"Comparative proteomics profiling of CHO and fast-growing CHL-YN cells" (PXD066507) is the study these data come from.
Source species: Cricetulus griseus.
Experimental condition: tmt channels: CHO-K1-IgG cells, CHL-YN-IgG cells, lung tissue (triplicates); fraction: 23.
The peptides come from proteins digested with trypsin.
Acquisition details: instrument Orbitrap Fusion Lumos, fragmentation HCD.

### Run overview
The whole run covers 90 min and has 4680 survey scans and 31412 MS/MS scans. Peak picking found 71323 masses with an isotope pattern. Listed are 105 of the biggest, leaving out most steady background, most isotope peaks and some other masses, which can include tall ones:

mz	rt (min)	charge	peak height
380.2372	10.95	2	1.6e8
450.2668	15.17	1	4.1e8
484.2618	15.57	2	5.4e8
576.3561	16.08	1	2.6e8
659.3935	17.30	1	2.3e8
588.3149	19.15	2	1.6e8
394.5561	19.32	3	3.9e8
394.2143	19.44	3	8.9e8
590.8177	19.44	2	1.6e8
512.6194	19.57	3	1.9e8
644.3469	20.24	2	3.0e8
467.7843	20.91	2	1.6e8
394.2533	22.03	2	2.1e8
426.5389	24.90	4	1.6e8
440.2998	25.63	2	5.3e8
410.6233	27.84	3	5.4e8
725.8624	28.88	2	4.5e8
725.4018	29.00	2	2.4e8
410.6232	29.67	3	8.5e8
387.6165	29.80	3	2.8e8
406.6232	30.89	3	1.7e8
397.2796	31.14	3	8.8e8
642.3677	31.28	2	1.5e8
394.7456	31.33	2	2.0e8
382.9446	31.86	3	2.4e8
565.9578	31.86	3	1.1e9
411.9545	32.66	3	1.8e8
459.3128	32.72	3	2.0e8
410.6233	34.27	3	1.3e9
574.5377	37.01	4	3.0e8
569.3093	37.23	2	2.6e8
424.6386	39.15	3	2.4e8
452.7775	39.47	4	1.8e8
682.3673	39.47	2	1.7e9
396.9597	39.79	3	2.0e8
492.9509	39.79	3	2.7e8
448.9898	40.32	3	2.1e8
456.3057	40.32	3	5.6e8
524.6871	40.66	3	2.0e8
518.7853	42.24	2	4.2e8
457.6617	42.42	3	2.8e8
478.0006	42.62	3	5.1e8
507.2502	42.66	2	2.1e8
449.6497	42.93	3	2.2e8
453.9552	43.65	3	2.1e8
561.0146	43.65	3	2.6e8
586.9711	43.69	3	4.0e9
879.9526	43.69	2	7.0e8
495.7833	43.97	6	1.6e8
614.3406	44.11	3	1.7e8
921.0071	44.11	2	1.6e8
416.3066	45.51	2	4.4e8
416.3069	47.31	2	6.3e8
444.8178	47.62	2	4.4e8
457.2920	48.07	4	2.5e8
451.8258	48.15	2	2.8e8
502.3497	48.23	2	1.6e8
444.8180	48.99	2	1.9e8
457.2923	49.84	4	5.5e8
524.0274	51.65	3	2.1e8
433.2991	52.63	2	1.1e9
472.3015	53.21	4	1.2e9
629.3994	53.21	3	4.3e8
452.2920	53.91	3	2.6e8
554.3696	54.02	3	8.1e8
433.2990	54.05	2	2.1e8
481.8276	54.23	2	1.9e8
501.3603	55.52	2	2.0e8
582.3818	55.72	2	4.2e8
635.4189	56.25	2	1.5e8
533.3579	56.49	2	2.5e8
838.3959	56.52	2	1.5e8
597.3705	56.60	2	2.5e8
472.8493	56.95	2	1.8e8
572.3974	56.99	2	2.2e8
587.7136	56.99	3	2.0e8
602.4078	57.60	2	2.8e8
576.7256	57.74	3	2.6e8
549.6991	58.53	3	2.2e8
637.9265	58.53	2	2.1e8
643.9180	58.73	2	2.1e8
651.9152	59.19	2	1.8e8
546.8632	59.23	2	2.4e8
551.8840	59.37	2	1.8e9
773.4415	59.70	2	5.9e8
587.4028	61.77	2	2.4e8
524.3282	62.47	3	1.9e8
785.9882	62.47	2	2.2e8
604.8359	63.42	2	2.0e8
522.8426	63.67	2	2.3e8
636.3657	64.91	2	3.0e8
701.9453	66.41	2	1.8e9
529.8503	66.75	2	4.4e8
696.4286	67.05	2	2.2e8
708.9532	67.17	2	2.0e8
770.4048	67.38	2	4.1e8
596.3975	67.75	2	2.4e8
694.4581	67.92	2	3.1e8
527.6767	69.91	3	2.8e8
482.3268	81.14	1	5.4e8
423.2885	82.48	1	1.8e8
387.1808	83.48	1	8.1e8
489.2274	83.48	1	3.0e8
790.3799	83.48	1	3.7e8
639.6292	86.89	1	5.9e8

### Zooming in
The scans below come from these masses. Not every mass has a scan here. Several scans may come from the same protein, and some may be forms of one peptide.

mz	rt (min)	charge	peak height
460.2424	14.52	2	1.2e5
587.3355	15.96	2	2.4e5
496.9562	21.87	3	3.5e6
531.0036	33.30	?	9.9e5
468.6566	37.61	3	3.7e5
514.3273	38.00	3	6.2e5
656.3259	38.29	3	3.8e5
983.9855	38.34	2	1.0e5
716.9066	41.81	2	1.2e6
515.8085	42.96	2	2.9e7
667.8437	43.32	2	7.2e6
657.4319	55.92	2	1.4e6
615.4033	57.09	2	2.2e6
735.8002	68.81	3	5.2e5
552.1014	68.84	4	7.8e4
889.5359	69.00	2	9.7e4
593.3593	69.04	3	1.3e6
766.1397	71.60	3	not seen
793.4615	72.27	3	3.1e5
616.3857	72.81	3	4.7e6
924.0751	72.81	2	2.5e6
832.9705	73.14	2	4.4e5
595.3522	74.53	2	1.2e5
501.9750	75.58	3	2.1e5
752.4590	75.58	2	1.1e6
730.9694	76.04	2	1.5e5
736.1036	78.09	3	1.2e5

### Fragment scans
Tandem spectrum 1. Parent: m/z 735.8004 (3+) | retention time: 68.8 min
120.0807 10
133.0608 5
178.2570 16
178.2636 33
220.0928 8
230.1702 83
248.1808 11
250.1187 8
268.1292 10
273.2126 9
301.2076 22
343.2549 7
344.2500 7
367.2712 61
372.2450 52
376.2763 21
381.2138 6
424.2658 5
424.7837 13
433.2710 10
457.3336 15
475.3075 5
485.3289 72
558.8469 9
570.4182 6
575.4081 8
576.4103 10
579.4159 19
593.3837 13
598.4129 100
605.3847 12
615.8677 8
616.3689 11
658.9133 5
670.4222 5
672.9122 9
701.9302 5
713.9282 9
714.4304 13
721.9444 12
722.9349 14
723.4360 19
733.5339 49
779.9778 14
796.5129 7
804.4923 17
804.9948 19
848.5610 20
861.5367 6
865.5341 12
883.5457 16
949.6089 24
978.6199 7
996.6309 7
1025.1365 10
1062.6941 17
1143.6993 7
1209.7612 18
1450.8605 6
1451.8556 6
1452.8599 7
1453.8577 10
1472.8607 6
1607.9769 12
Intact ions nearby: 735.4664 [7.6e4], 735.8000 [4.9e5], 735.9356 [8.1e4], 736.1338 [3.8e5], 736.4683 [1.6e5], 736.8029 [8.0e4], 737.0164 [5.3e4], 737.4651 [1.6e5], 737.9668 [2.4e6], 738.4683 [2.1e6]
Assignments: 120.0807 -> imm. F | 230.1702 -> tag ion | 273.2126 -> a(1) | 301.2076 -> b(1) | 344.2500 -> a(2) | 367.2712 -> y(2)²⁺ | 372.2450 -> b(2) | 376.2763 -> y(1) | 424.7837 -> y(3)²⁺ | 457.3336 -> a(3) | 475.3075 -> y(4)²⁺ | 485.3289 -> b(3) | 570.4182 -> a(4) | 598.4129 -> b(4) | 605.3847 -> y(6)²⁺ | 733.5339 -> y(2) | 796.5129 -> b(6) | 804.4923 -> y(10)²⁺ | 804.9948 -> y(10)²⁺ M+1 | 848.5610 -> y(3) | 865.5341 -> b(7)-H2O | 883.5457 -> b(7) | 949.6089 -> y(4) | 978.6199 -> b(8)-H2O | 996.6309 -> b(8) | 1062.6941 -> y(5) | 1143.6993 -> b(9) | 1209.7612 -> y(6) | 1472.8607 -> b(12) | 1607.9769 -> y(10)
Putative peptide: [TMT6plex]-AAILPTSIFLTN[Deamidated]K[TMT6plex]K[TMT6plex]
Chance of being right: 99%
Lower-ranked matches: none close
Protein: Protein arginine N-methyltransferase 5 (Prmt5, A0A8C2M5Z9)

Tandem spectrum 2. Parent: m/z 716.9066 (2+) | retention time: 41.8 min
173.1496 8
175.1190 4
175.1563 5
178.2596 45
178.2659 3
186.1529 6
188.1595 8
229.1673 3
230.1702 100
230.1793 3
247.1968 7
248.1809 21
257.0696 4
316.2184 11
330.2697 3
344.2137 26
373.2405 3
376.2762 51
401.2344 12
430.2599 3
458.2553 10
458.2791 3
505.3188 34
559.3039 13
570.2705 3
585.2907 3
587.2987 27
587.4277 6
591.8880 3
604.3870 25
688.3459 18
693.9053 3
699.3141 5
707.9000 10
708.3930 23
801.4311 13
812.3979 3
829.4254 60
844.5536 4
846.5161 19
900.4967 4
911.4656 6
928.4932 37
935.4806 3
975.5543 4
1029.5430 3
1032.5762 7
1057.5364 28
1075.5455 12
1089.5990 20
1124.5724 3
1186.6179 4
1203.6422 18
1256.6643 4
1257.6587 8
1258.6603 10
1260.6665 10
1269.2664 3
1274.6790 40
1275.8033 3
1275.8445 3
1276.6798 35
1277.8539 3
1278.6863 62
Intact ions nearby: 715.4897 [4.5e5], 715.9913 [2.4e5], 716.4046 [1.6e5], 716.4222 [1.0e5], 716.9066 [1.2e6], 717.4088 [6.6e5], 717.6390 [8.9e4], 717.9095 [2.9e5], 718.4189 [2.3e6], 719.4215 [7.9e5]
Assignments: 230.1702 -> tag ion | 316.2184 -> a(1) | 344.2137 -> b(1) | 373.2405 -> a(2) | 376.2762 -> y(1) | 401.2344 -> b(2) | 430.2599 -> a(3) | 458.2553 -> b(3) | 505.3188 -> y(2) | 559.3039 -> a(4) | 570.2705 -> b(4)-NH3 | 587.2987 -> b(4) | 604.3870 -> y(3) | 699.3141 -> b(5)-NH3 | 707.9000 -> parent-H2O²⁺ | 708.3930 -> parent-NH3²⁺ | 801.4311 -> a(6) | 812.3979 -> b(6)-NH3 | 829.4254 -> b(6) | 846.5161 -> y(5) | 900.4967 -> a(7) | 911.4656 -> b(7)-NH3 | 928.4932 -> b(7) | 975.5543 -> y(6) | 1029.5430 -> a(8) | 1032.5762 -> y(7) | 1057.5364 -> b(8) | 1089.5990 -> y(8)
Putative peptide: [TMT6plex]-NGGEELVEK[TMT6plex]
Chance of being right: 99%
Lower-ranked matches: none close
Protein: Integrin-linked kinase-associated serine/threonine phosphatase 2C (Ilkap, A0A8C2LJ92)

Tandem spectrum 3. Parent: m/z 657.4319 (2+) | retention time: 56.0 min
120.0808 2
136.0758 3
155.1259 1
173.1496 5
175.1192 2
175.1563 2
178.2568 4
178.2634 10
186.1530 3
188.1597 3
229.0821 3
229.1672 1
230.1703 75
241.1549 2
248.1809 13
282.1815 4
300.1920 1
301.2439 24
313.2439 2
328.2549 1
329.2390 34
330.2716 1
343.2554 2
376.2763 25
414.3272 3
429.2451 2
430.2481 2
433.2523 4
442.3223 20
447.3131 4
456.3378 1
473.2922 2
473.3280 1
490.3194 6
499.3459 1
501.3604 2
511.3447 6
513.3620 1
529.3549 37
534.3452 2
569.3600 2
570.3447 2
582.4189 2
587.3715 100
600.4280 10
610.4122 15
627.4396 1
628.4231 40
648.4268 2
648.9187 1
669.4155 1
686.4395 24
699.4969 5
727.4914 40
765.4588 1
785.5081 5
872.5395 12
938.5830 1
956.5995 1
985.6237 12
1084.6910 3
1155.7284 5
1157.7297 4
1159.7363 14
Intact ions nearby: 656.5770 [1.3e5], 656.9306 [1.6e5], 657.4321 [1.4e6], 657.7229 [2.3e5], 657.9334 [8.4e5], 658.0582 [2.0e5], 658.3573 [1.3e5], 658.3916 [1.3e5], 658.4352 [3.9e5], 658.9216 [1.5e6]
Assignments: 230.1703 -> tag ion | 282.1815 -> int LSV-H2O | 300.1920 -> int LSV | 301.2439 -> a(1) | 329.2390 -> b(1) | 376.2763 -> y(1) | 414.3272 -> a(2) | 442.3223 -> b(2) | 473.2922 -> y(2)-NH3 | 490.3194 -> y(2) | 501.3604 -> a(3) | 511.3447 -> b(3)-H2O | 529.3549 -> b(3) | 569.3600 -> y(3)-H2O | 570.3447 -> y(3)-NH3 | 587.3715 -> y(3) | 600.4280 -> a(4) | 610.4122 -> b(4)-H2O | 628.4231 -> b(4) | 648.4268 -> parent-H2O²⁺ | 648.9187 -> parent-NH3²⁺ | 669.4155 -> y(4)-NH3 | 686.4395 -> y(4) | 699.4969 -> a(5) | 727.4914 -> b(5) | 785.5081 -> y(5) | 872.5395 -> y(6) | 938.5830 -> b(7) | 985.6237 -> y(7)
Putative peptide: [TMT6plex]-VLSVVPNK[TMT6plex]
Chance of being right: 99%
Lower-ranked matches: none close
Protein: Protein RRP5 homolog (Pdcd11, A0A061IFF9)

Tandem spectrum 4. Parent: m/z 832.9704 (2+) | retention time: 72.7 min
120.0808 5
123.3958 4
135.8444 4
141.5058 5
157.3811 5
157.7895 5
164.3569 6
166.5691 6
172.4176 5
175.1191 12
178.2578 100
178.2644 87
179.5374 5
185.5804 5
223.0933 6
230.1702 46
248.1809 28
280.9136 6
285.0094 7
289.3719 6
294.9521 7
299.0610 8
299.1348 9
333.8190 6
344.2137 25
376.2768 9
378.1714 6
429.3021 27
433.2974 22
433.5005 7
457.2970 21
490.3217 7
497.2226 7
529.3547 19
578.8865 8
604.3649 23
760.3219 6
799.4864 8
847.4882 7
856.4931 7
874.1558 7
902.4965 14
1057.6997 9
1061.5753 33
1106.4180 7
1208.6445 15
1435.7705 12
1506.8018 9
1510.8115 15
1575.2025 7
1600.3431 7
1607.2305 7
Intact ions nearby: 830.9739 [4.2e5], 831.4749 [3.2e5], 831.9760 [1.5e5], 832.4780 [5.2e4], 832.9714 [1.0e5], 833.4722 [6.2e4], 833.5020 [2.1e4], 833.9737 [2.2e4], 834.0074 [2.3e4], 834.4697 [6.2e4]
Assignments: 120.0808 -> imm. F | 175.1191 -> y(1) | 230.1702 -> tag ion | 299.1348 -> int PSN | 344.2137 -> b(1) | 429.3021 -> a(2) | 457.2970 -> b(2) | 604.3649 -> b(3) | 902.4965 -> b(6) | 1061.5753 -> y(10) | 1208.6445 -> y(11)
Putative peptide: [TMT6plex]-NIFPSNLVSAAFR
Chance of being right: 80%
Lower-ranked matches: none close
Protein: Amino acid transporter (Slc1a5, A0A3L7H4J3), if the peptide is right

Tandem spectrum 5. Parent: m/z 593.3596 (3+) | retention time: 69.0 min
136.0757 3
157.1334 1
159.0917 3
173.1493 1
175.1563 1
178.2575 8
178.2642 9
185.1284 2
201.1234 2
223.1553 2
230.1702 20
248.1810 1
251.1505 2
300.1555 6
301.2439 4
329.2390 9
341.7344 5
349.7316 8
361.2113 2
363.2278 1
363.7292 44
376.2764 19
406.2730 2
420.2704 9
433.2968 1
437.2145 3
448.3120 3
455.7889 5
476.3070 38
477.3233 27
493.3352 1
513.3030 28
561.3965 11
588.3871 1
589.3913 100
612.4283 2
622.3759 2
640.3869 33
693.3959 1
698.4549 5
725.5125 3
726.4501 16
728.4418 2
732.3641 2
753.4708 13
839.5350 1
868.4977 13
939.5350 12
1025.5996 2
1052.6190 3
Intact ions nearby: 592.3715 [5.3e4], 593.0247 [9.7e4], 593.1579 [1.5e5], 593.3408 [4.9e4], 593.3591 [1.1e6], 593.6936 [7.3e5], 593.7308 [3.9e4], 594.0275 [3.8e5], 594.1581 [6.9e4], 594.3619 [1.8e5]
Assignments: 136.0757 -> imm. Y | 157.1334 -> int LA-CO | 185.1284 -> int LA | 223.1553 -> int LH-CO | 230.1702 -> tag ion | 251.1505 -> int LH | 300.1555 -> int LAD | 301.2439 -> a(1) | 329.2390 -> b(1) | 363.7292 -> b(4)²⁺ | 376.2764 -> y(1) | 420.2704 -> b(5)²⁺ | 437.2145 -> int HLAD | 448.3120 -> a(2) | 455.7889 -> b(6)²⁺ | 476.3070 -> b(2) | 477.3233 -> y(2) | 513.3030 -> b(7)²⁺ | 561.3965 -> a(3) | 589.3913 -> b(3) | 622.3759 -> y(3)-H2O | 640.3869 -> y(3) | 698.4549 -> a(4) | 726.4501 -> b(4) | 753.4708 -> y(4) | 839.5350 -> b(5) | 868.4977 -> y(5) | 939.5350 -> y(6) | 1025.5996 -> b(7) | 1052.6190 -> y(7)
Putative peptide: [TMT6plex]-VFLHLADIYTK[TMT6plex]
Chance of being right: 99%
Lower-ranked matches: none close
Protein: Protein RRP5 homolog (Pdcd11, A0A061IFF9)

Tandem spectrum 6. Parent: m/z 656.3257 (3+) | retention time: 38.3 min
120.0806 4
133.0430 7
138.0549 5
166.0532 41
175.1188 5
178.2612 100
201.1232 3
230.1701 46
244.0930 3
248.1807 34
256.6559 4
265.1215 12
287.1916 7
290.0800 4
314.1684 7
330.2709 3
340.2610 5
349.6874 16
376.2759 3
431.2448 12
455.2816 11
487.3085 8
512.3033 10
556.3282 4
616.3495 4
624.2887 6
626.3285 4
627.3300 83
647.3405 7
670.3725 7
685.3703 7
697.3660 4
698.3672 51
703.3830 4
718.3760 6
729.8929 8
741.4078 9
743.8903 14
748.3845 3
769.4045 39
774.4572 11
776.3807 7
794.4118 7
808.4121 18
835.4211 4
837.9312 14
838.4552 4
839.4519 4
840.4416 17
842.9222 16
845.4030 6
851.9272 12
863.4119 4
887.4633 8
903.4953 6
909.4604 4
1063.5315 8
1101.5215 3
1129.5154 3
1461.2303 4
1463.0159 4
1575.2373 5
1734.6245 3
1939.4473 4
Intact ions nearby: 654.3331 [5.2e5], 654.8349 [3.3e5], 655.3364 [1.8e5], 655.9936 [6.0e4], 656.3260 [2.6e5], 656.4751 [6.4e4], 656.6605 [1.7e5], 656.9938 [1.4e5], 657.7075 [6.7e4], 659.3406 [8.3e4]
Assignments: 133.0430 -> imm. C(cam) | 166.0532 -> y(1) | 201.1232 -> y(2)-CH4SO | 230.1701 -> tag ion | 244.0930 -> int AGD | 265.1215 -> y(2) | 287.1916 -> b(1) | 290.0800 -> int C[Carbamidomethyl]E | 455.2816 -> b(3) | 487.3085 -> int EK[TMT6plex] | 512.3033 -> b(4) | 616.3495 -> int EK[TMT6plex]E | 627.3300 -> b(5) | 647.3405 -> int C[Carbamidomethyl]EK[TMT6plex] | 670.3725 -> a(6) | 698.3672 -> b(6) | 703.3830 -> int EK[TMT6plex]ES | 718.3760 -> int AC[Carbamidomethyl]EK[TMT6plex] | 741.4078 -> a(7) | 743.8903 -> b(11)²⁺ | 769.4045 -> b(7) | 774.4572 -> y(5)-CH4SO | 776.3807 -> int C[Carbamidomethyl]EK[TMT6plex]E | 808.4121 -> b(12)²⁺ | 838.4552 -> y(5) | 839.4519 -> y(5) M+1 | 840.4416 -> b(8) | 842.9222 -> b(13)-H2O²⁺ | 851.9272 -> b(13)²⁺ | 903.4953 -> y(6)-CH4SO | 1063.5315 -> y(7)-CH4SO | 1101.5215 -> a(10) | 1129.5154 -> b(10)
Putative peptide: [TMT6plex]-GPAGDAAAC[Carbamidomethyl]EK[TMT6plex]ESVM[Oxidation]
Chance of being right: 99%
Lower-ranked matches: none close
Protein: Amino acid transporter (Slc1a5, A0A3L7H4J3)

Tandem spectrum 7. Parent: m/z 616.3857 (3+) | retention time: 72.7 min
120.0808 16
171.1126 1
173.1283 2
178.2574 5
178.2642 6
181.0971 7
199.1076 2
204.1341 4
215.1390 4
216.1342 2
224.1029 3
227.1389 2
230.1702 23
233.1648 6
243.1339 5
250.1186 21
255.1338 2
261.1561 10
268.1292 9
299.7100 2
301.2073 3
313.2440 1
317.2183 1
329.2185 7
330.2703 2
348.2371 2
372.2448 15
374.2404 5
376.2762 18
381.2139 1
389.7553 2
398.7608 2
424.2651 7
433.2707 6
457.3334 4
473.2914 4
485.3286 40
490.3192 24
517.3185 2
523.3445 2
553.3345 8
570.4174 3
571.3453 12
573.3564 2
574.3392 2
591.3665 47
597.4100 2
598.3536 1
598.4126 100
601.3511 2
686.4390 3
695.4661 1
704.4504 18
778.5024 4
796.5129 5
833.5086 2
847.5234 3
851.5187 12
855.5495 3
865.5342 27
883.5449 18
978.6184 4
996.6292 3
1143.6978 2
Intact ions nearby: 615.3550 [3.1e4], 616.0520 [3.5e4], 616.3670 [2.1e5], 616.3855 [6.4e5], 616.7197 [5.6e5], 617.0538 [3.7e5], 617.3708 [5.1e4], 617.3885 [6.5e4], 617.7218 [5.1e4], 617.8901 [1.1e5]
Relative to scan 1, the neutral mass is about 358.24 Da lighter. Recurring here: that scan's b(2), b(3), b(4), b(6), b(7), b(8), b(9) and y(1). Shifted by that mass: that scan's y(3) to 490.3192 (y(2) here), y(4) to 591.3665 (y(3) here), y(5) to 704.4504 (y(4) here), y(6) to 851.5187 (y(5) here).
Assignments: 120.0808 -> imm. F | 171.1126 -> int PT-CO | 181.0971 -> int PT-H2O | 199.1076 -> int PT | 215.1390 -> int LT | 230.1702 -> tag ion | 301.2073 -> b(1) | 372.2448 -> b(2) | 376.2762 -> y(1) | 457.3334 -> a(3) | 473.2914 -> y(2)-NH3 | 485.3286 -> b(3) | 490.3192 -> y(2) | 517.3185 -> y(7)-H2O²⁺ | 570.4174 -> a(4) | 573.3564 -> y(3)-H2O | 574.3392 -> y(3)-NH3 | 591.3665 -> y(3) | 598.4126 -> b(4) | 686.4390 -> y(4)-H2O | 695.4661 -> b(5) | 704.4504 -> y(4) | 778.5024 -> b(6)-H2O | 796.5129 -> b(6) | 833.5086 -> y(5)-H2O | 851.5187 -> y(5) | 855.5495 -> a(7) | 865.5342 -> b(7)-H2O | 883.5449 -> b(7) | 978.6184 -> b(8)-H2O | 996.6292 -> b(8) | 1143.6978 -> b(9)
Putative peptide: [TMT6plex]-AAILPTSIFLTNK[TMT6plex]
Chance of being right: 99%
Lower-ranked matches: none close
Protein: Protein arginine N-methyltransferase 5 (Prmt5, A0A8C2M5Z9)

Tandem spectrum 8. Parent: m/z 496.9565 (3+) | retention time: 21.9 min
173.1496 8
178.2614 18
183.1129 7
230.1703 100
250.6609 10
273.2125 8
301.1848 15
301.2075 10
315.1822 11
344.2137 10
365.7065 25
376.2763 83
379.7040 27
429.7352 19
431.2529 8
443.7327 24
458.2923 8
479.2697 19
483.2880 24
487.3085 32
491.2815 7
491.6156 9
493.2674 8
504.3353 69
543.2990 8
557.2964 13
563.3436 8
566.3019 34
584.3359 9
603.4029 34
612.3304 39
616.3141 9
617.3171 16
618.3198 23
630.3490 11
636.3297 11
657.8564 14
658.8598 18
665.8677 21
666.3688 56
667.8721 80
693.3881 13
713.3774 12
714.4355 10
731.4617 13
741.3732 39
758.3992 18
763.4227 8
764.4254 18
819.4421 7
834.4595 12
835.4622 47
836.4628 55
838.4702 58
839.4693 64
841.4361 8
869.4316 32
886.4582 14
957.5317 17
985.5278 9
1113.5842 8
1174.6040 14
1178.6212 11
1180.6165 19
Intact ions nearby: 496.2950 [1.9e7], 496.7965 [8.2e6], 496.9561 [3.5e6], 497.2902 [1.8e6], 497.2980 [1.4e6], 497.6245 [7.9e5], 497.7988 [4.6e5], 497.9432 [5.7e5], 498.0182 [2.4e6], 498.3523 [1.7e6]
Assignments: 230.1703 -> tag ion | 250.6609 -> b(2)²⁺ | 315.1822 -> b(3)²⁺ | 344.2137 -> b(1) | 376.2763 -> y(1) | 379.7040 -> b(4)²⁺ | 443.7327 -> b(5)²⁺ | 483.2880 -> b(2)-NH3 | 487.3085 -> y(2)-NH3 | 491.2815 -> parent-NH3³⁺ | 491.6156 -> parent-NH3³⁺ M+1 | 493.2674 -> b(6)²⁺ | 504.3353 -> y(2) | 557.2964 -> b(7)²⁺ | 603.4029 -> y(3) | 612.3304 -> b(3)-NH3 | 714.4355 -> y(4)-NH3 | 731.4617 -> y(4) | 741.3732 -> b(4)-NH3 | 758.3992 -> b(4) | 869.4316 -> b(5)-NH3 | 886.4582 -> b(5) | 957.5317 -> a(6) | 985.5278 -> b(6) | 1113.5842 -> b(7)
Putative peptide: [TMT6plex]-NREEQVQK[TMT6plex]
Chance of being right: 99%
Lower-ranked matches: none close
Protein: Ankyrin repeat and KH domain-containing protein 1 isoform X2 (LOC100756474, A0A9J7FG97)

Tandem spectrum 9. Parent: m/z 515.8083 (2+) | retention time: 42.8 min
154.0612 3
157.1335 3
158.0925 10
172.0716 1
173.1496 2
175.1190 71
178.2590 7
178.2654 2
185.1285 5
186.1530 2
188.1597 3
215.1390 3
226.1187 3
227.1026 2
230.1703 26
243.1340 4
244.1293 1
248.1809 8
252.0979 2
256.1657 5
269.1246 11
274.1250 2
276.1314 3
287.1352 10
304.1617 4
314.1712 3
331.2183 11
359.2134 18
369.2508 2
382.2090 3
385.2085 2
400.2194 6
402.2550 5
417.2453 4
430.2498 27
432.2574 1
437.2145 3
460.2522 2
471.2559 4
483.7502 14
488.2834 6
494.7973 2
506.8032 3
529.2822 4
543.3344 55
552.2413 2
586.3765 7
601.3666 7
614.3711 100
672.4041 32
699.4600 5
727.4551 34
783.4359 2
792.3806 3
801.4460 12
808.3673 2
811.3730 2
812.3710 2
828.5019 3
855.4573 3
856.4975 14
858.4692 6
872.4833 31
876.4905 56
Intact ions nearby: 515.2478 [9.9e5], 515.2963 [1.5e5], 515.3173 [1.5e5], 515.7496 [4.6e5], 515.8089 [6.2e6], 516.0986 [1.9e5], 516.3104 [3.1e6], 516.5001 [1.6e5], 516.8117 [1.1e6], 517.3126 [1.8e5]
Assignments: 157.1335 -> int AL-CO | 158.0925 -> y(1)-NH3 | 175.1190 -> y(1) | 185.1285 -> int AL | 215.1390 -> int LE-CO | 230.1703 -> tag ion | 243.1340 -> int LE | 256.1657 -> int ALA | 287.1352 -> y(2)-NH3 | 304.1617 -> y(2) | 314.1712 -> int ALE | 331.2183 -> a(1) | 359.2134 -> b(1) | 369.2508 -> int ALAL | 400.2194 -> y(3)-NH3 | 402.2550 -> a(2) | 417.2453 -> y(3) | 430.2498 -> b(2) | 471.2559 -> y(4)-NH3 | 488.2834 -> y(4) | 506.8032 -> parent-H2O²⁺ | 543.3344 -> b(3) | 586.3765 -> a(4) | 601.3666 -> y(5) | 614.3711 -> b(4) | 672.4041 -> y(6) | 699.4600 -> a(5) | 727.4551 -> b(5) | 828.5019 -> a(6) | 856.4975 -> b(6)
Putative peptide: [TMT6plex]-EALALER
Chance of being right: 99%
Lower-ranked matches: none close
Protein: Lon protease homolog, mitochondrial (Lonp1, A0A9J7G0I4)

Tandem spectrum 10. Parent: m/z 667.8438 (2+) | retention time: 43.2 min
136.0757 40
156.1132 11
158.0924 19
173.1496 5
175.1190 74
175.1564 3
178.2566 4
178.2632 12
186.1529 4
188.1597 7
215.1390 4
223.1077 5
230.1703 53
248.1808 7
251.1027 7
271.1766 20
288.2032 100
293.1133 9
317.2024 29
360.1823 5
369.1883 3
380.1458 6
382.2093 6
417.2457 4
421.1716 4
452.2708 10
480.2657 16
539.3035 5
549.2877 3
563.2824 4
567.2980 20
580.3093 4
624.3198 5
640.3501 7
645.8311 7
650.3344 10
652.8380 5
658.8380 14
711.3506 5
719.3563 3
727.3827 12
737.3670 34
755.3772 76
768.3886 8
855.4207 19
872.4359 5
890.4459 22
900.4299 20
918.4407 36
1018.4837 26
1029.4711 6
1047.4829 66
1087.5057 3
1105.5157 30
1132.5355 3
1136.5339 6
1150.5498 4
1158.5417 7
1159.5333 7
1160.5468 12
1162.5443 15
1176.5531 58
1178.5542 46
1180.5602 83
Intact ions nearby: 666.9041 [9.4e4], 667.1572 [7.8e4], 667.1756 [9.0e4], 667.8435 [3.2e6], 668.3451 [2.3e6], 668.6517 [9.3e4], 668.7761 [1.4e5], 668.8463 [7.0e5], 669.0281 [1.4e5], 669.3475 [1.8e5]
Assignments: 136.0757 -> imm. Y | 158.0924 -> y(1)-NH3 | 175.1190 -> y(1) | 223.1077 -> int YS-CO | 230.1703 -> tag ion | 251.1027 -> int YS | 271.1766 -> y(2)-NH3 | 288.2032 -> y(2) | 293.1133 -> int YE | 317.2024 -> b(1) | 380.1458 -> int SYE | 417.2457 -> y(3) | 452.2708 -> a(2) | 480.2657 -> b(2) | 539.3035 -> a(3) | 549.2877 -> b(3)-H2O | 563.2824 -> y(4)-NH3 | 567.2980 -> b(3) | 580.3093 -> y(4) | 650.3344 -> b(4)-H2O | 658.8380 -> parent-H2O²⁺ | 727.3827 -> a(5) | 737.3670 -> b(5)-H2O | 755.3772 -> b(5) | 768.3886 -> y(6) | 855.4207 -> y(7) | 890.4459 -> a(6) | 900.4299 -> b(6)-H2O | 918.4407 -> b(6) | 1018.4837 -> y(8) | 1029.4711 -> b(7)-H2O | 1047.4829 -> b(7)
Putative peptide: [TMT6plex]-SYSTSYELR
Chance of being right: 99%
Lower-ranked matches: none close
Protein: Amino acid transporter (Slc1a5, A0A3L7H4J3)

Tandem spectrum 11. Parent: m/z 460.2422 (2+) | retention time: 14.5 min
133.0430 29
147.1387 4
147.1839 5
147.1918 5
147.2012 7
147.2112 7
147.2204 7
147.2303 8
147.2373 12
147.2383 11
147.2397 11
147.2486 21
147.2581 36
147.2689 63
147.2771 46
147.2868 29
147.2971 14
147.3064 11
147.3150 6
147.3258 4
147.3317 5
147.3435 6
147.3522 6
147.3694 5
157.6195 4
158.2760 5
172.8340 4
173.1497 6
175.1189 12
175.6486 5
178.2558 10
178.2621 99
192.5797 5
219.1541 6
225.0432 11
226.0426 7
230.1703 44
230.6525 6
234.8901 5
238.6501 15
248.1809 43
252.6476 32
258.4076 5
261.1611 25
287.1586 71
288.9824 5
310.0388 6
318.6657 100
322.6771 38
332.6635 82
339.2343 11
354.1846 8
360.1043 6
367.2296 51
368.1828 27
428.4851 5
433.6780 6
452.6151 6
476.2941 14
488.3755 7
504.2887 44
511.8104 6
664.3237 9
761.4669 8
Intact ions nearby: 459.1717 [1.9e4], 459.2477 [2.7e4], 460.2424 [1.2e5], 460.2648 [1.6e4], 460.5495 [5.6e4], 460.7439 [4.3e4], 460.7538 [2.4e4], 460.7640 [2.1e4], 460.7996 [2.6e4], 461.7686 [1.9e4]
Assignments: no ion series assigned
Putative peptide: none found

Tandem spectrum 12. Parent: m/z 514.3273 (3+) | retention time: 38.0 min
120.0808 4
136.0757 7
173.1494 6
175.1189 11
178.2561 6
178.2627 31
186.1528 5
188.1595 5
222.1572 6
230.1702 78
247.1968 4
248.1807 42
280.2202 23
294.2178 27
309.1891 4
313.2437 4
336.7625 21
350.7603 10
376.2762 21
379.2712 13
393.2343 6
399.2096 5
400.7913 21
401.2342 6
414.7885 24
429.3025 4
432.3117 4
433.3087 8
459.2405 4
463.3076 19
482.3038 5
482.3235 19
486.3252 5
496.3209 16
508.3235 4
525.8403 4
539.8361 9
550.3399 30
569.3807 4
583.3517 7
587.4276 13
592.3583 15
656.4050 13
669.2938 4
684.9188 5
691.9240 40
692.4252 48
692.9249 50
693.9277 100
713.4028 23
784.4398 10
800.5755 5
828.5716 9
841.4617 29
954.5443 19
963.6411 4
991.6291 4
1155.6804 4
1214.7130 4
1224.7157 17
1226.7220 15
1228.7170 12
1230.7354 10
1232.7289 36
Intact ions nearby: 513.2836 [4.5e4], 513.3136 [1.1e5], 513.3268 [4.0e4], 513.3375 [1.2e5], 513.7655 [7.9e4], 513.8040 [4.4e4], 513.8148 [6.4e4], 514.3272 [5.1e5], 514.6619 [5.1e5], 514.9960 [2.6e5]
Assignments: 136.0757 -> imm. Y | 230.1702 -> tag ion | 294.2178 -> b(1)²⁺ | 350.7603 -> b(2)²⁺ | 376.2762 -> y(1) | 379.2712 -> b(3)²⁺ | 414.7885 -> b(4)²⁺ | 463.3076 -> y(2) | 496.3209 -> b(5)²⁺ | 508.3235 -> parent-H2O³⁺ | 539.8361 -> b(6)²⁺ | 550.3399 -> y(3) | 583.3517 -> b(7)²⁺ | 587.4276 -> b(1) | 713.4028 -> y(4) | 784.4398 -> y(5) | 800.5755 -> a(4) | 828.5716 -> b(4) | 841.4617 -> y(6) | 954.5443 -> y(7) | 963.6411 -> a(5) | 991.6291 -> b(5)
Putative peptide: [TMT6plex]-K[TMT6plex]IGAYSSK[TMT6plex]
Chance of being right: 99%
Lower-ranked matches: none close
Protein: Protein RRP5 homolog (Pdcd11, A0A061IFF9)

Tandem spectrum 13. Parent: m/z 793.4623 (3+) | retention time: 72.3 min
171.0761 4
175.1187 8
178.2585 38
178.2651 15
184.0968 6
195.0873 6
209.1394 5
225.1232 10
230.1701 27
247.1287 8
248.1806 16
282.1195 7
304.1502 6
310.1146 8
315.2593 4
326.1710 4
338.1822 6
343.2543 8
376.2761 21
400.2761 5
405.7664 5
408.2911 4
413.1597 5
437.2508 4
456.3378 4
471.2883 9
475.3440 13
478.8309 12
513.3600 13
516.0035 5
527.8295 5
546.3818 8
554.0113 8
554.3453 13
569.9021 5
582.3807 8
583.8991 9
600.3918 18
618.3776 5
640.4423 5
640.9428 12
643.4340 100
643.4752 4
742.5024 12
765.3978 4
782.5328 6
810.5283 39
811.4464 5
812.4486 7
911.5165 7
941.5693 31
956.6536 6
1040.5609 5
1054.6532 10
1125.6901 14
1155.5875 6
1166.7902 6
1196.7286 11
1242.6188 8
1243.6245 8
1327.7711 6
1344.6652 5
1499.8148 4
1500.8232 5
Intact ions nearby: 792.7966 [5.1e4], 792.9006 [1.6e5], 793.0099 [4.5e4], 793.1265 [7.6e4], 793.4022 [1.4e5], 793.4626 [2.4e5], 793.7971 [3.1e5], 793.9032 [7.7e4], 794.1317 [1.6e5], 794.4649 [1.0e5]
Assignments: 195.0873 -> int GH | 230.1701 -> tag ion | 310.1146 -> int N[Deamidated]GH | 315.2593 -> a(1) | 343.2543 -> b(1) | 376.2761 -> y(1) | 400.2761 -> b(2) | 475.3440 -> y(2) | 513.3600 -> b(3) | 546.3818 -> y(3) | 582.3807 -> b(4)-H2O | 600.3918 -> b(4) | 643.4340 -> y(4) | 742.5024 -> y(5) | 782.5328 -> a(6) | 810.5283 -> b(6) | 941.5693 -> b(7) | 1054.6532 -> b(8) | 1125.6901 -> b(9) | 1196.7286 -> b(10) | 1327.7711 -> b(11) | 1499.8148 -> b(13) | 1500.8232 -> b(13) M+1
Putative peptide: [TMT6plex]-LGISPLMLAAMN[Deamidated]GHVPAVK[TMT6plex]
Chance of being right: 95%
Lower-ranked matches: none close
Protein: Ankyrin repeat and KH domain-containing protein 1 isoform X2 (LOC100756474, A0A9J7FG97)

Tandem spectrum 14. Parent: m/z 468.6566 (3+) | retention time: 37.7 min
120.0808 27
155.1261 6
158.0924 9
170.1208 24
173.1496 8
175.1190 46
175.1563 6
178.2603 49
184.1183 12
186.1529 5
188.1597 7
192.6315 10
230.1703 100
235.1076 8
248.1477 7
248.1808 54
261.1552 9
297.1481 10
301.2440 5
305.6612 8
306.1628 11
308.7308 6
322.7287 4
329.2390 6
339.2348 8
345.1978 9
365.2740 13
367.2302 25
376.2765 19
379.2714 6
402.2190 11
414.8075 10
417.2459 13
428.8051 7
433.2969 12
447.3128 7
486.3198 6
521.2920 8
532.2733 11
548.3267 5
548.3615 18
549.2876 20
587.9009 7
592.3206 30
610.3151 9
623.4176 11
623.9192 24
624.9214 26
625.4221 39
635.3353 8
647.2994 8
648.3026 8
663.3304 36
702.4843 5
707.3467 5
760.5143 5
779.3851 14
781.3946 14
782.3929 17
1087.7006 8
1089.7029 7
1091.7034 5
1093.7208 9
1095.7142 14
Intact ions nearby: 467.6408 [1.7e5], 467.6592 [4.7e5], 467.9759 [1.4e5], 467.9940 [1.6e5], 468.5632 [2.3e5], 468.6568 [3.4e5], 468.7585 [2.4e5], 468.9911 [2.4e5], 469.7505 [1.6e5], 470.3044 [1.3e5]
Assignments: 230.1703 -> tag ion | 322.7287 -> b(2)²⁺ | 376.2765 -> y(1) | 379.2714 -> b(3)²⁺ | 428.8051 -> b(4)²⁺ | 447.3128 -> y(2) | 548.3615 -> y(3) | 702.4843 -> parent²⁺ | 760.5143 -> y(5)
Putative peptide: [TMT6plex]-GK[TMT6plex]LVTAK[TMT6plex]
Chance of being right: 90%
Lower-ranked matches: none close
Protein: Protein RRP5 homolog (Pdcd11, A0A061IFF9)

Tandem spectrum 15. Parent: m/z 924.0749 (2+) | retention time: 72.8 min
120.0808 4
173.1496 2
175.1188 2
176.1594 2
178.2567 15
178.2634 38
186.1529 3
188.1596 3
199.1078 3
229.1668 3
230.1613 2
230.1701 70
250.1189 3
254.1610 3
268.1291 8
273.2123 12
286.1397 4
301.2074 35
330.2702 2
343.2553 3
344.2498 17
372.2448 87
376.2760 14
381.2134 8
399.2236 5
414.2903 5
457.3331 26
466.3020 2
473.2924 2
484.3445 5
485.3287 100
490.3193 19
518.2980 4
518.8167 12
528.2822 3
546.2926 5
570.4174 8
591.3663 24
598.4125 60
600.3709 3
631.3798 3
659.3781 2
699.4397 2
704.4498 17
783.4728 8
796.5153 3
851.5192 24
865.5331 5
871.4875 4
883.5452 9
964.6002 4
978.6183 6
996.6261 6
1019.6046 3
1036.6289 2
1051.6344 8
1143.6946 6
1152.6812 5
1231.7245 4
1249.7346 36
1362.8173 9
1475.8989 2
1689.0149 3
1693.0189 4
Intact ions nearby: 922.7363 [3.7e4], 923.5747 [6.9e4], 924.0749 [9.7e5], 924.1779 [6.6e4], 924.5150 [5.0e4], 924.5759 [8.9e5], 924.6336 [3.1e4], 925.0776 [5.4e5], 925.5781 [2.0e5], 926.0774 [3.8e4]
Same neutral mass as scan 7, in a different charge state and at about the same time. Recurring here: that scan's b(7), b(8), b(9), y(1), y(2), y(3), y(4) and y(5).
Assignments: 120.0808 -> imm. F | 199.1078 -> int PT | 230.1701 -> tag ion | 268.1291 -> int PTS-H2O | 273.2123 -> a(1) | 286.1397 -> int PTS | 301.2074 -> b(1) | 344.2498 -> a(2) | 372.2448 -> b(2) | 376.2760 -> y(1) | 399.2236 -> int LPTS | 457.3331 -> a(3) | 473.2924 -> y(2)-NH3 | 485.3287 -> b(3) | 490.3193 -> y(2) | 546.2926 -> int PTSIF | 570.4174 -> a(4) | 591.3663 -> y(3) | 598.4125 -> b(4) | 659.3781 -> int PTSIFL | 704.4498 -> y(4) | 796.5153 -> b(6) | 851.5192 -> y(5) | 865.5331 -> b(7)-H2O | 883.5452 -> b(7) | 964.6002 -> y(6) | 978.6183 -> b(8)-H2O | 996.6261 -> b(8) | 1051.6344 -> y(7) | 1143.6946 -> b(9) | 1152.6812 -> y(8) | 1231.7245 -> y(9)-H2O | 1249.7346 -> y(9) | 1362.8173 -> y(10) | 1475.8989 -> y(11)
Putative peptide: [TMT6plex]-AAILPTSIFLTNK[TMT6plex]
Chance of being right: 99%
Lower-ranked matches: none close
Protein: Protein arginine N-methyltransferase 5 (Prmt5, A0A8C2M5Z9)

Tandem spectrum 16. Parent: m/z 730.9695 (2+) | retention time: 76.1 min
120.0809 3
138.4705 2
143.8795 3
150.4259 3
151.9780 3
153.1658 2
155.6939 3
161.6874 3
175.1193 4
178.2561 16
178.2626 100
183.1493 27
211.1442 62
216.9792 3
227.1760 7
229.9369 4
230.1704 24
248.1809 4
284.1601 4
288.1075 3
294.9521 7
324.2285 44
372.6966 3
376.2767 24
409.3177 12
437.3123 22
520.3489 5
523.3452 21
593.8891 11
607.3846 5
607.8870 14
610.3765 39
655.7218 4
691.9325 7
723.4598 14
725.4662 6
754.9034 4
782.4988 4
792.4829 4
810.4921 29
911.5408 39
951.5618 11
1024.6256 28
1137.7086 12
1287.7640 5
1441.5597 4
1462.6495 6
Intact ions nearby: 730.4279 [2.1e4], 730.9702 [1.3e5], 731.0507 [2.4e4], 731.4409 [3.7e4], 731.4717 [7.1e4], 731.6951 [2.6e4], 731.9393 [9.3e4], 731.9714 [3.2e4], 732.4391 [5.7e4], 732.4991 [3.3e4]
Assignments: 120.0809 -> imm. F | 183.1493 -> a(2) | 211.1442 -> b(2) | 227.1760 -> int LL | 230.1704 -> tag ion | 324.2285 -> b(3) | 376.2767 -> y(1) | 409.3177 -> a(4) | 437.3123 -> b(4) | 523.3452 -> y(2) | 610.3765 -> y(3) | 723.4598 -> y(4) | 792.4829 -> y(5)-H2O | 810.4921 -> y(5) | 911.5408 -> y(6) | 1024.6256 -> y(7) | 1137.7086 -> y(8)
Putative peptide: IPLLLTSLSFK[TMT6plex]
Chance of being right: 99%
Lower-ranked matches: none close
Protein: Protein RRP5 homolog (Pdcd11, A0A061IFF9)

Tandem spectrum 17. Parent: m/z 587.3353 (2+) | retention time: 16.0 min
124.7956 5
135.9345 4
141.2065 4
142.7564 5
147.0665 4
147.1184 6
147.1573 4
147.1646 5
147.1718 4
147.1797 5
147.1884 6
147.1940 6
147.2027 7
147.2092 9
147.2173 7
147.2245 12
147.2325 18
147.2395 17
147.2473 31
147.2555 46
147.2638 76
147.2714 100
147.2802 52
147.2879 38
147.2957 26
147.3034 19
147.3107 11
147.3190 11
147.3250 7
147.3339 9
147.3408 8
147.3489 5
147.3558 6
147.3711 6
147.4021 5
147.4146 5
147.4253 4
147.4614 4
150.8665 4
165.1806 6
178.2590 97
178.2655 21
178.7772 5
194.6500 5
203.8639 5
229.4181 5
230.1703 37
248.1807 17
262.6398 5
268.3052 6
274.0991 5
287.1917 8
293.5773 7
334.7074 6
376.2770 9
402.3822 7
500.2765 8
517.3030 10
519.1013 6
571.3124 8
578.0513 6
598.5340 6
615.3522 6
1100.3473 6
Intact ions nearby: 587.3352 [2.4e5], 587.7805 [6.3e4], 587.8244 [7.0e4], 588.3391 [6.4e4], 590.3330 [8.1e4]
Assignments: no ion series assigned
Putative peptide: unidentified

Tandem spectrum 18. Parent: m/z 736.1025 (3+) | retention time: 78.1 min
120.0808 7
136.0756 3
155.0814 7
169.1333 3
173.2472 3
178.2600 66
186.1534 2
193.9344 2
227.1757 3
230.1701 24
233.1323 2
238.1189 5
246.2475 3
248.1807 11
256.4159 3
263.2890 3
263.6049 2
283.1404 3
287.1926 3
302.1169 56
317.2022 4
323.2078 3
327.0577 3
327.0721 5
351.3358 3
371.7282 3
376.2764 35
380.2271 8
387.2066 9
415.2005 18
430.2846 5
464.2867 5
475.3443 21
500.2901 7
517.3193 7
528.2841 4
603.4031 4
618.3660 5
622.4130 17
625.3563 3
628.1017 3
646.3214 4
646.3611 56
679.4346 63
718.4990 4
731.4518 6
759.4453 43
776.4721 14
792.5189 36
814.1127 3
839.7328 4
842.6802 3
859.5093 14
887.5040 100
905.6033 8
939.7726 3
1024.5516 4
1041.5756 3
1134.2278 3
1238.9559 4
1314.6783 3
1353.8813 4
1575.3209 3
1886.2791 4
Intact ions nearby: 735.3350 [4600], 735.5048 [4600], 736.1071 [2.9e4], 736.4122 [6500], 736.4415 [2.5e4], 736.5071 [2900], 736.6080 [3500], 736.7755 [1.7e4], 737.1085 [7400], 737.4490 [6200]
Assignments: 120.0808 -> imm. F | 155.0814 -> int PG | 227.1757 -> int LL | 230.1701 -> tag ion | 283.1404 -> int QPG | 302.1169 -> int PGM[Oxidation] | 317.2022 -> b(1) | 376.2764 -> y(1) | 415.2005 -> int PGM[Oxidation]L | 430.2846 -> b(2) | 475.3443 -> y(2) | 517.3193 -> b(3) | 528.2841 -> int PGM[Oxidation]LL | 618.3660 -> a(4) | 622.4130 -> y(3) | 646.3611 -> b(4) | 679.4346 -> y(4) | 731.4518 -> a(5) | 759.4453 -> b(5) | 792.5189 -> y(5) | 859.5093 -> a(6) | 887.5040 -> b(6) | 905.6033 -> y(6) | 1024.5516 -> b(8)-NH3 | 1041.5756 -> b(8)
Putative peptide: [TMT6plex]-SLSEIQPGM[Oxidation]LLIGFVK[TMT6plex]
Chance of being right: 99%
Lower-ranked matches: none close
Protein: Protein RRP5 homolog (Pdcd11, A0A061IFF9)

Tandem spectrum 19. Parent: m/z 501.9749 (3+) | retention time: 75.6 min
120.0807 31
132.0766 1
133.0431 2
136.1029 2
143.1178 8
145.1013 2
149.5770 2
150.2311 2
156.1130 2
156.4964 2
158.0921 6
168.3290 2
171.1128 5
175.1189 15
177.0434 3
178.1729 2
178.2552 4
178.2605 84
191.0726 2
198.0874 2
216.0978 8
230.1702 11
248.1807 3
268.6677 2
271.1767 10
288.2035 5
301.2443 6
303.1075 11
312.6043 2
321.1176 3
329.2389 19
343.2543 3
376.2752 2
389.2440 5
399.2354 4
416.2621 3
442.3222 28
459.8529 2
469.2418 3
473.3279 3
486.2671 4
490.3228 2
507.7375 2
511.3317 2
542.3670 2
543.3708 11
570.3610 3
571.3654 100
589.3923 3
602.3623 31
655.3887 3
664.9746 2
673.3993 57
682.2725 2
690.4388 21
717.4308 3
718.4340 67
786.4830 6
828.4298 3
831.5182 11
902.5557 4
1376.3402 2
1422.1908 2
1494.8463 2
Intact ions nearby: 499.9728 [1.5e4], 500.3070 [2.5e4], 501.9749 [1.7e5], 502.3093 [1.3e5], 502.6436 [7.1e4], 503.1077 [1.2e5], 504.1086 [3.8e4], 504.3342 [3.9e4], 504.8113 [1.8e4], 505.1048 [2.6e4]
Assignments: 120.0807 -> imm. F | 143.1178 -> int AV-CO | 158.0921 -> y(1)-NH3 | 171.1128 -> int AV | 175.1189 -> y(1) | 198.0874 -> int SQ-H2O | 216.0978 -> int SQ | 230.1702 -> tag ion | 271.1767 -> y(2)-NH3 | 288.2035 -> y(2) | 301.2443 -> a(1) | 329.2389 -> b(1) | 399.2354 -> y(3)-NH3 | 416.2621 -> y(3) | 442.3222 -> b(2) | 486.2671 -> y(4)-NH3 | 543.3708 -> a(3) | 571.3654 -> b(3) | 602.3623 -> y(5) | 655.3887 -> y(6)-H2O | 673.3993 -> y(6) | 690.4388 -> a(4) | 718.4340 -> b(4) | 786.4830 -> y(7) | 831.5182 -> b(5) | 902.5557 -> b(6)
Putative peptide: [TMT6plex]-VLEFIAVSQLR
Chance of being right: 99%
Lower-ranked matches: none close
Protein: Lon protease homolog, mitochondrial (Lonp1, A0A9J7G0I4)

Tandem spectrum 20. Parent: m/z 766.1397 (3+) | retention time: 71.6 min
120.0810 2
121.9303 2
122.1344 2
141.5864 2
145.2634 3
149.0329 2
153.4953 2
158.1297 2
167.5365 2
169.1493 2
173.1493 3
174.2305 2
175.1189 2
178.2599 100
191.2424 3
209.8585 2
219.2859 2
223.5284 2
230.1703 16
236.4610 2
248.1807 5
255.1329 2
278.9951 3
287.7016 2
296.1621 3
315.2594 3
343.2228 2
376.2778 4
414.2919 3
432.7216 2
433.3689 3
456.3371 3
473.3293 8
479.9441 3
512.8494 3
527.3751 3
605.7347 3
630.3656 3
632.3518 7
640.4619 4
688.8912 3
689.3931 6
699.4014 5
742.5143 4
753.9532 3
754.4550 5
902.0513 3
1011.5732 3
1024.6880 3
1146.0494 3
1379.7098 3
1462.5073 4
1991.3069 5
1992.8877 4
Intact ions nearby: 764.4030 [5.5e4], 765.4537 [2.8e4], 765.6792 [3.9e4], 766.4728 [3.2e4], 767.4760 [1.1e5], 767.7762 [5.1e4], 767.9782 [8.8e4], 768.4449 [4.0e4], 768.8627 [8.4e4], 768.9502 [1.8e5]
Assignments: no ion series assigned
Putative peptide: no confident match

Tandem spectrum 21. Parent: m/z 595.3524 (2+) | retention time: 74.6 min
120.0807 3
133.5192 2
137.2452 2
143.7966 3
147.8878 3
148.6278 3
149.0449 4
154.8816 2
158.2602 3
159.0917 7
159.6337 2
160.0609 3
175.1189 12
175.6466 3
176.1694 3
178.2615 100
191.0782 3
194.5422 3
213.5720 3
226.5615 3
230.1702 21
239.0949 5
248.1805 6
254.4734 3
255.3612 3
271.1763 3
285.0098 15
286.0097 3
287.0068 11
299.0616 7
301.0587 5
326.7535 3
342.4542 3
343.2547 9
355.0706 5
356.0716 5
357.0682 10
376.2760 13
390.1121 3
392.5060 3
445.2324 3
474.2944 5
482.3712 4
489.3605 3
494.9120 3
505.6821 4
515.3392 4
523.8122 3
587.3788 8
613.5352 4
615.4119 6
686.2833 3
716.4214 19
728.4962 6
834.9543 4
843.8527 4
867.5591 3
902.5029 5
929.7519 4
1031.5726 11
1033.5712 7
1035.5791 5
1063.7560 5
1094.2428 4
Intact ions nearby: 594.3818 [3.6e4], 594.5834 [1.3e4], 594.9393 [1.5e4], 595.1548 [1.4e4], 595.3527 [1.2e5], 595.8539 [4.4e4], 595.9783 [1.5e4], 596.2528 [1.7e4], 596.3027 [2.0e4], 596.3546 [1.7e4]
Assignments: 159.0917 -> imm. W | 175.1189 -> y(1) | 230.1702 -> tag ion | 271.1763 -> y(2)-NH3 | 343.2547 -> b(1) | 474.2944 -> b(2) | 587.3788 -> b(3) | 716.4214 -> b(4) | 902.5029 -> b(5)
Putative peptide: [TMT6plex]-LMLEWIR
Chance of being right: 95%
Lower-ranked matches: none close
Protein: Protein SAAL1 (LOC100766485, A0A9J7H485)

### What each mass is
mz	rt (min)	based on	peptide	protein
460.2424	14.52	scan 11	unknown	-
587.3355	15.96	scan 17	unknown	-
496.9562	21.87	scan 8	[TMT6plex]-NREEQVQK[TMT6plex]	Ankyrin repeat and KH domain-containing protein 1 isoform X2 (A0A9J7FG97)
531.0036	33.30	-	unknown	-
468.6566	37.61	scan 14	[TMT6plex]-GK[TMT6plex]LVTAK[TMT6plex]	Pdcd11
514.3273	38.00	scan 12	[TMT6plex]-K[TMT6plex]IGAYSSK[TMT6plex]	Pdcd11
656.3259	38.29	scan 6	[TMT6plex]-GPAGDAAAC[Carbamidomethyl]EK[TMT6plex]ESVM[Oxidation]	Slc1a5
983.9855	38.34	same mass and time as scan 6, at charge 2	[TMT6plex]-GPAGDAAAC[Carbamidomethyl]EK[TMT6plex]ESVM[Oxidation]	Slc1a5
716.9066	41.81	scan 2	[TMT6plex]-NGGEELVEK[TMT6plex]	Ilkap
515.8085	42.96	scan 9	[TMT6plex]-EALALER	Lonp1
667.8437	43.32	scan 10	[TMT6plex]-SYSTSYELR	Slc1a5
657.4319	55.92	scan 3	[TMT6plex]-VLSVVPNK[TMT6plex]	Pdcd11
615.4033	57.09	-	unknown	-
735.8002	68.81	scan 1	[TMT6plex]-AAILPTSIFLTN[Deamidated]K[TMT6plex]K[TMT6plex]	Prmt5
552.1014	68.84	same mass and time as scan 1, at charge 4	[TMT6plex]-AAILPTSIFLTN[Deamidated]K[TMT6plex]K[TMT6plex]	Prmt5
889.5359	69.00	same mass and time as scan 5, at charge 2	[TMT6plex]-VFLHLADIYTK[TMT6plex]	Pdcd11
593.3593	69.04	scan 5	[TMT6plex]-VFLHLADIYTK[TMT6plex]	Pdcd11
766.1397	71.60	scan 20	unknown	-
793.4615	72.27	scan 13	[TMT6plex]-LGISPLMLAAMN[Deamidated]GHVPAVK[TMT6plex]	Ankyrin repeat and KH domain-containing protein 1 isoform X2 (A0A9J7FG97)
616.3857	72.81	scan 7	[TMT6plex]-AAILPTSIFLTNK[TMT6plex]	Prmt5
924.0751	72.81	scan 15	[TMT6plex]-AAILPTSIFLTNK[TMT6plex]	Prmt5
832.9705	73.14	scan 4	[TMT6plex]-NIFPSNLVSAAFR (uncertain)	Slc1a5, if the peptide is right
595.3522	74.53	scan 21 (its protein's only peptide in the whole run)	[TMT6plex]-LMLEWIR	Protein SAAL1 (A0A9J7H485) (rests on one peptide)
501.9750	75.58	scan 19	[TMT6plex]-VLEFIAVSQLR	Lonp1
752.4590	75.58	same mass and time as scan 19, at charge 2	[TMT6plex]-VLEFIAVSQLR	Lonp1
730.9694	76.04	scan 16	IPLLLTSLSFK[TMT6plex]	Pdcd11
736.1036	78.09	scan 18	[TMT6plex]-SLSEIQPGM[Oxidation]LLIGFVK[TMT6plex]	Pdcd11

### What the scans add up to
- Scans 1, 7 and 15: 2 peptides of Protein arginine N-methyltransferase 5 (Prmt5, A0A8C2M5Z9). These scans cover residues 228-241 of its 637 residues.
- Scans 3, 5, 12, 14, 16 and 18: 6 peptides of Protein RRP5 homolog (Pdcd11, A0A061IFF9). These scans cover residues 317-324, 722-737, 1180-1190, 1239-1246, 1376-1382 and 1692-1702 of its 1870 residues.
- Scans 6 and 10: 2 peptides of Amino acid transporter (Slc1a5, A0A3L7H4J3). These scans cover residues 204-212 and 538-552 of its 552 residues. Scan 4 may belong here too.
- Scans 8 and 13: 2 peptides of Ankyrin repeat and KH domain-containing protein 1 isoform X2 (LOC100756474, A0A9J7FG97). These scans cover residues 817-824 and 1180-1198 of its 2616 residues.
- Scans 9 and 19: 2 peptides of Lon protease homolog, mitochondrial (Lonp1, A0A9J7G0I4). These scans cover residues 501-511 and 954-960 of its 960 residues.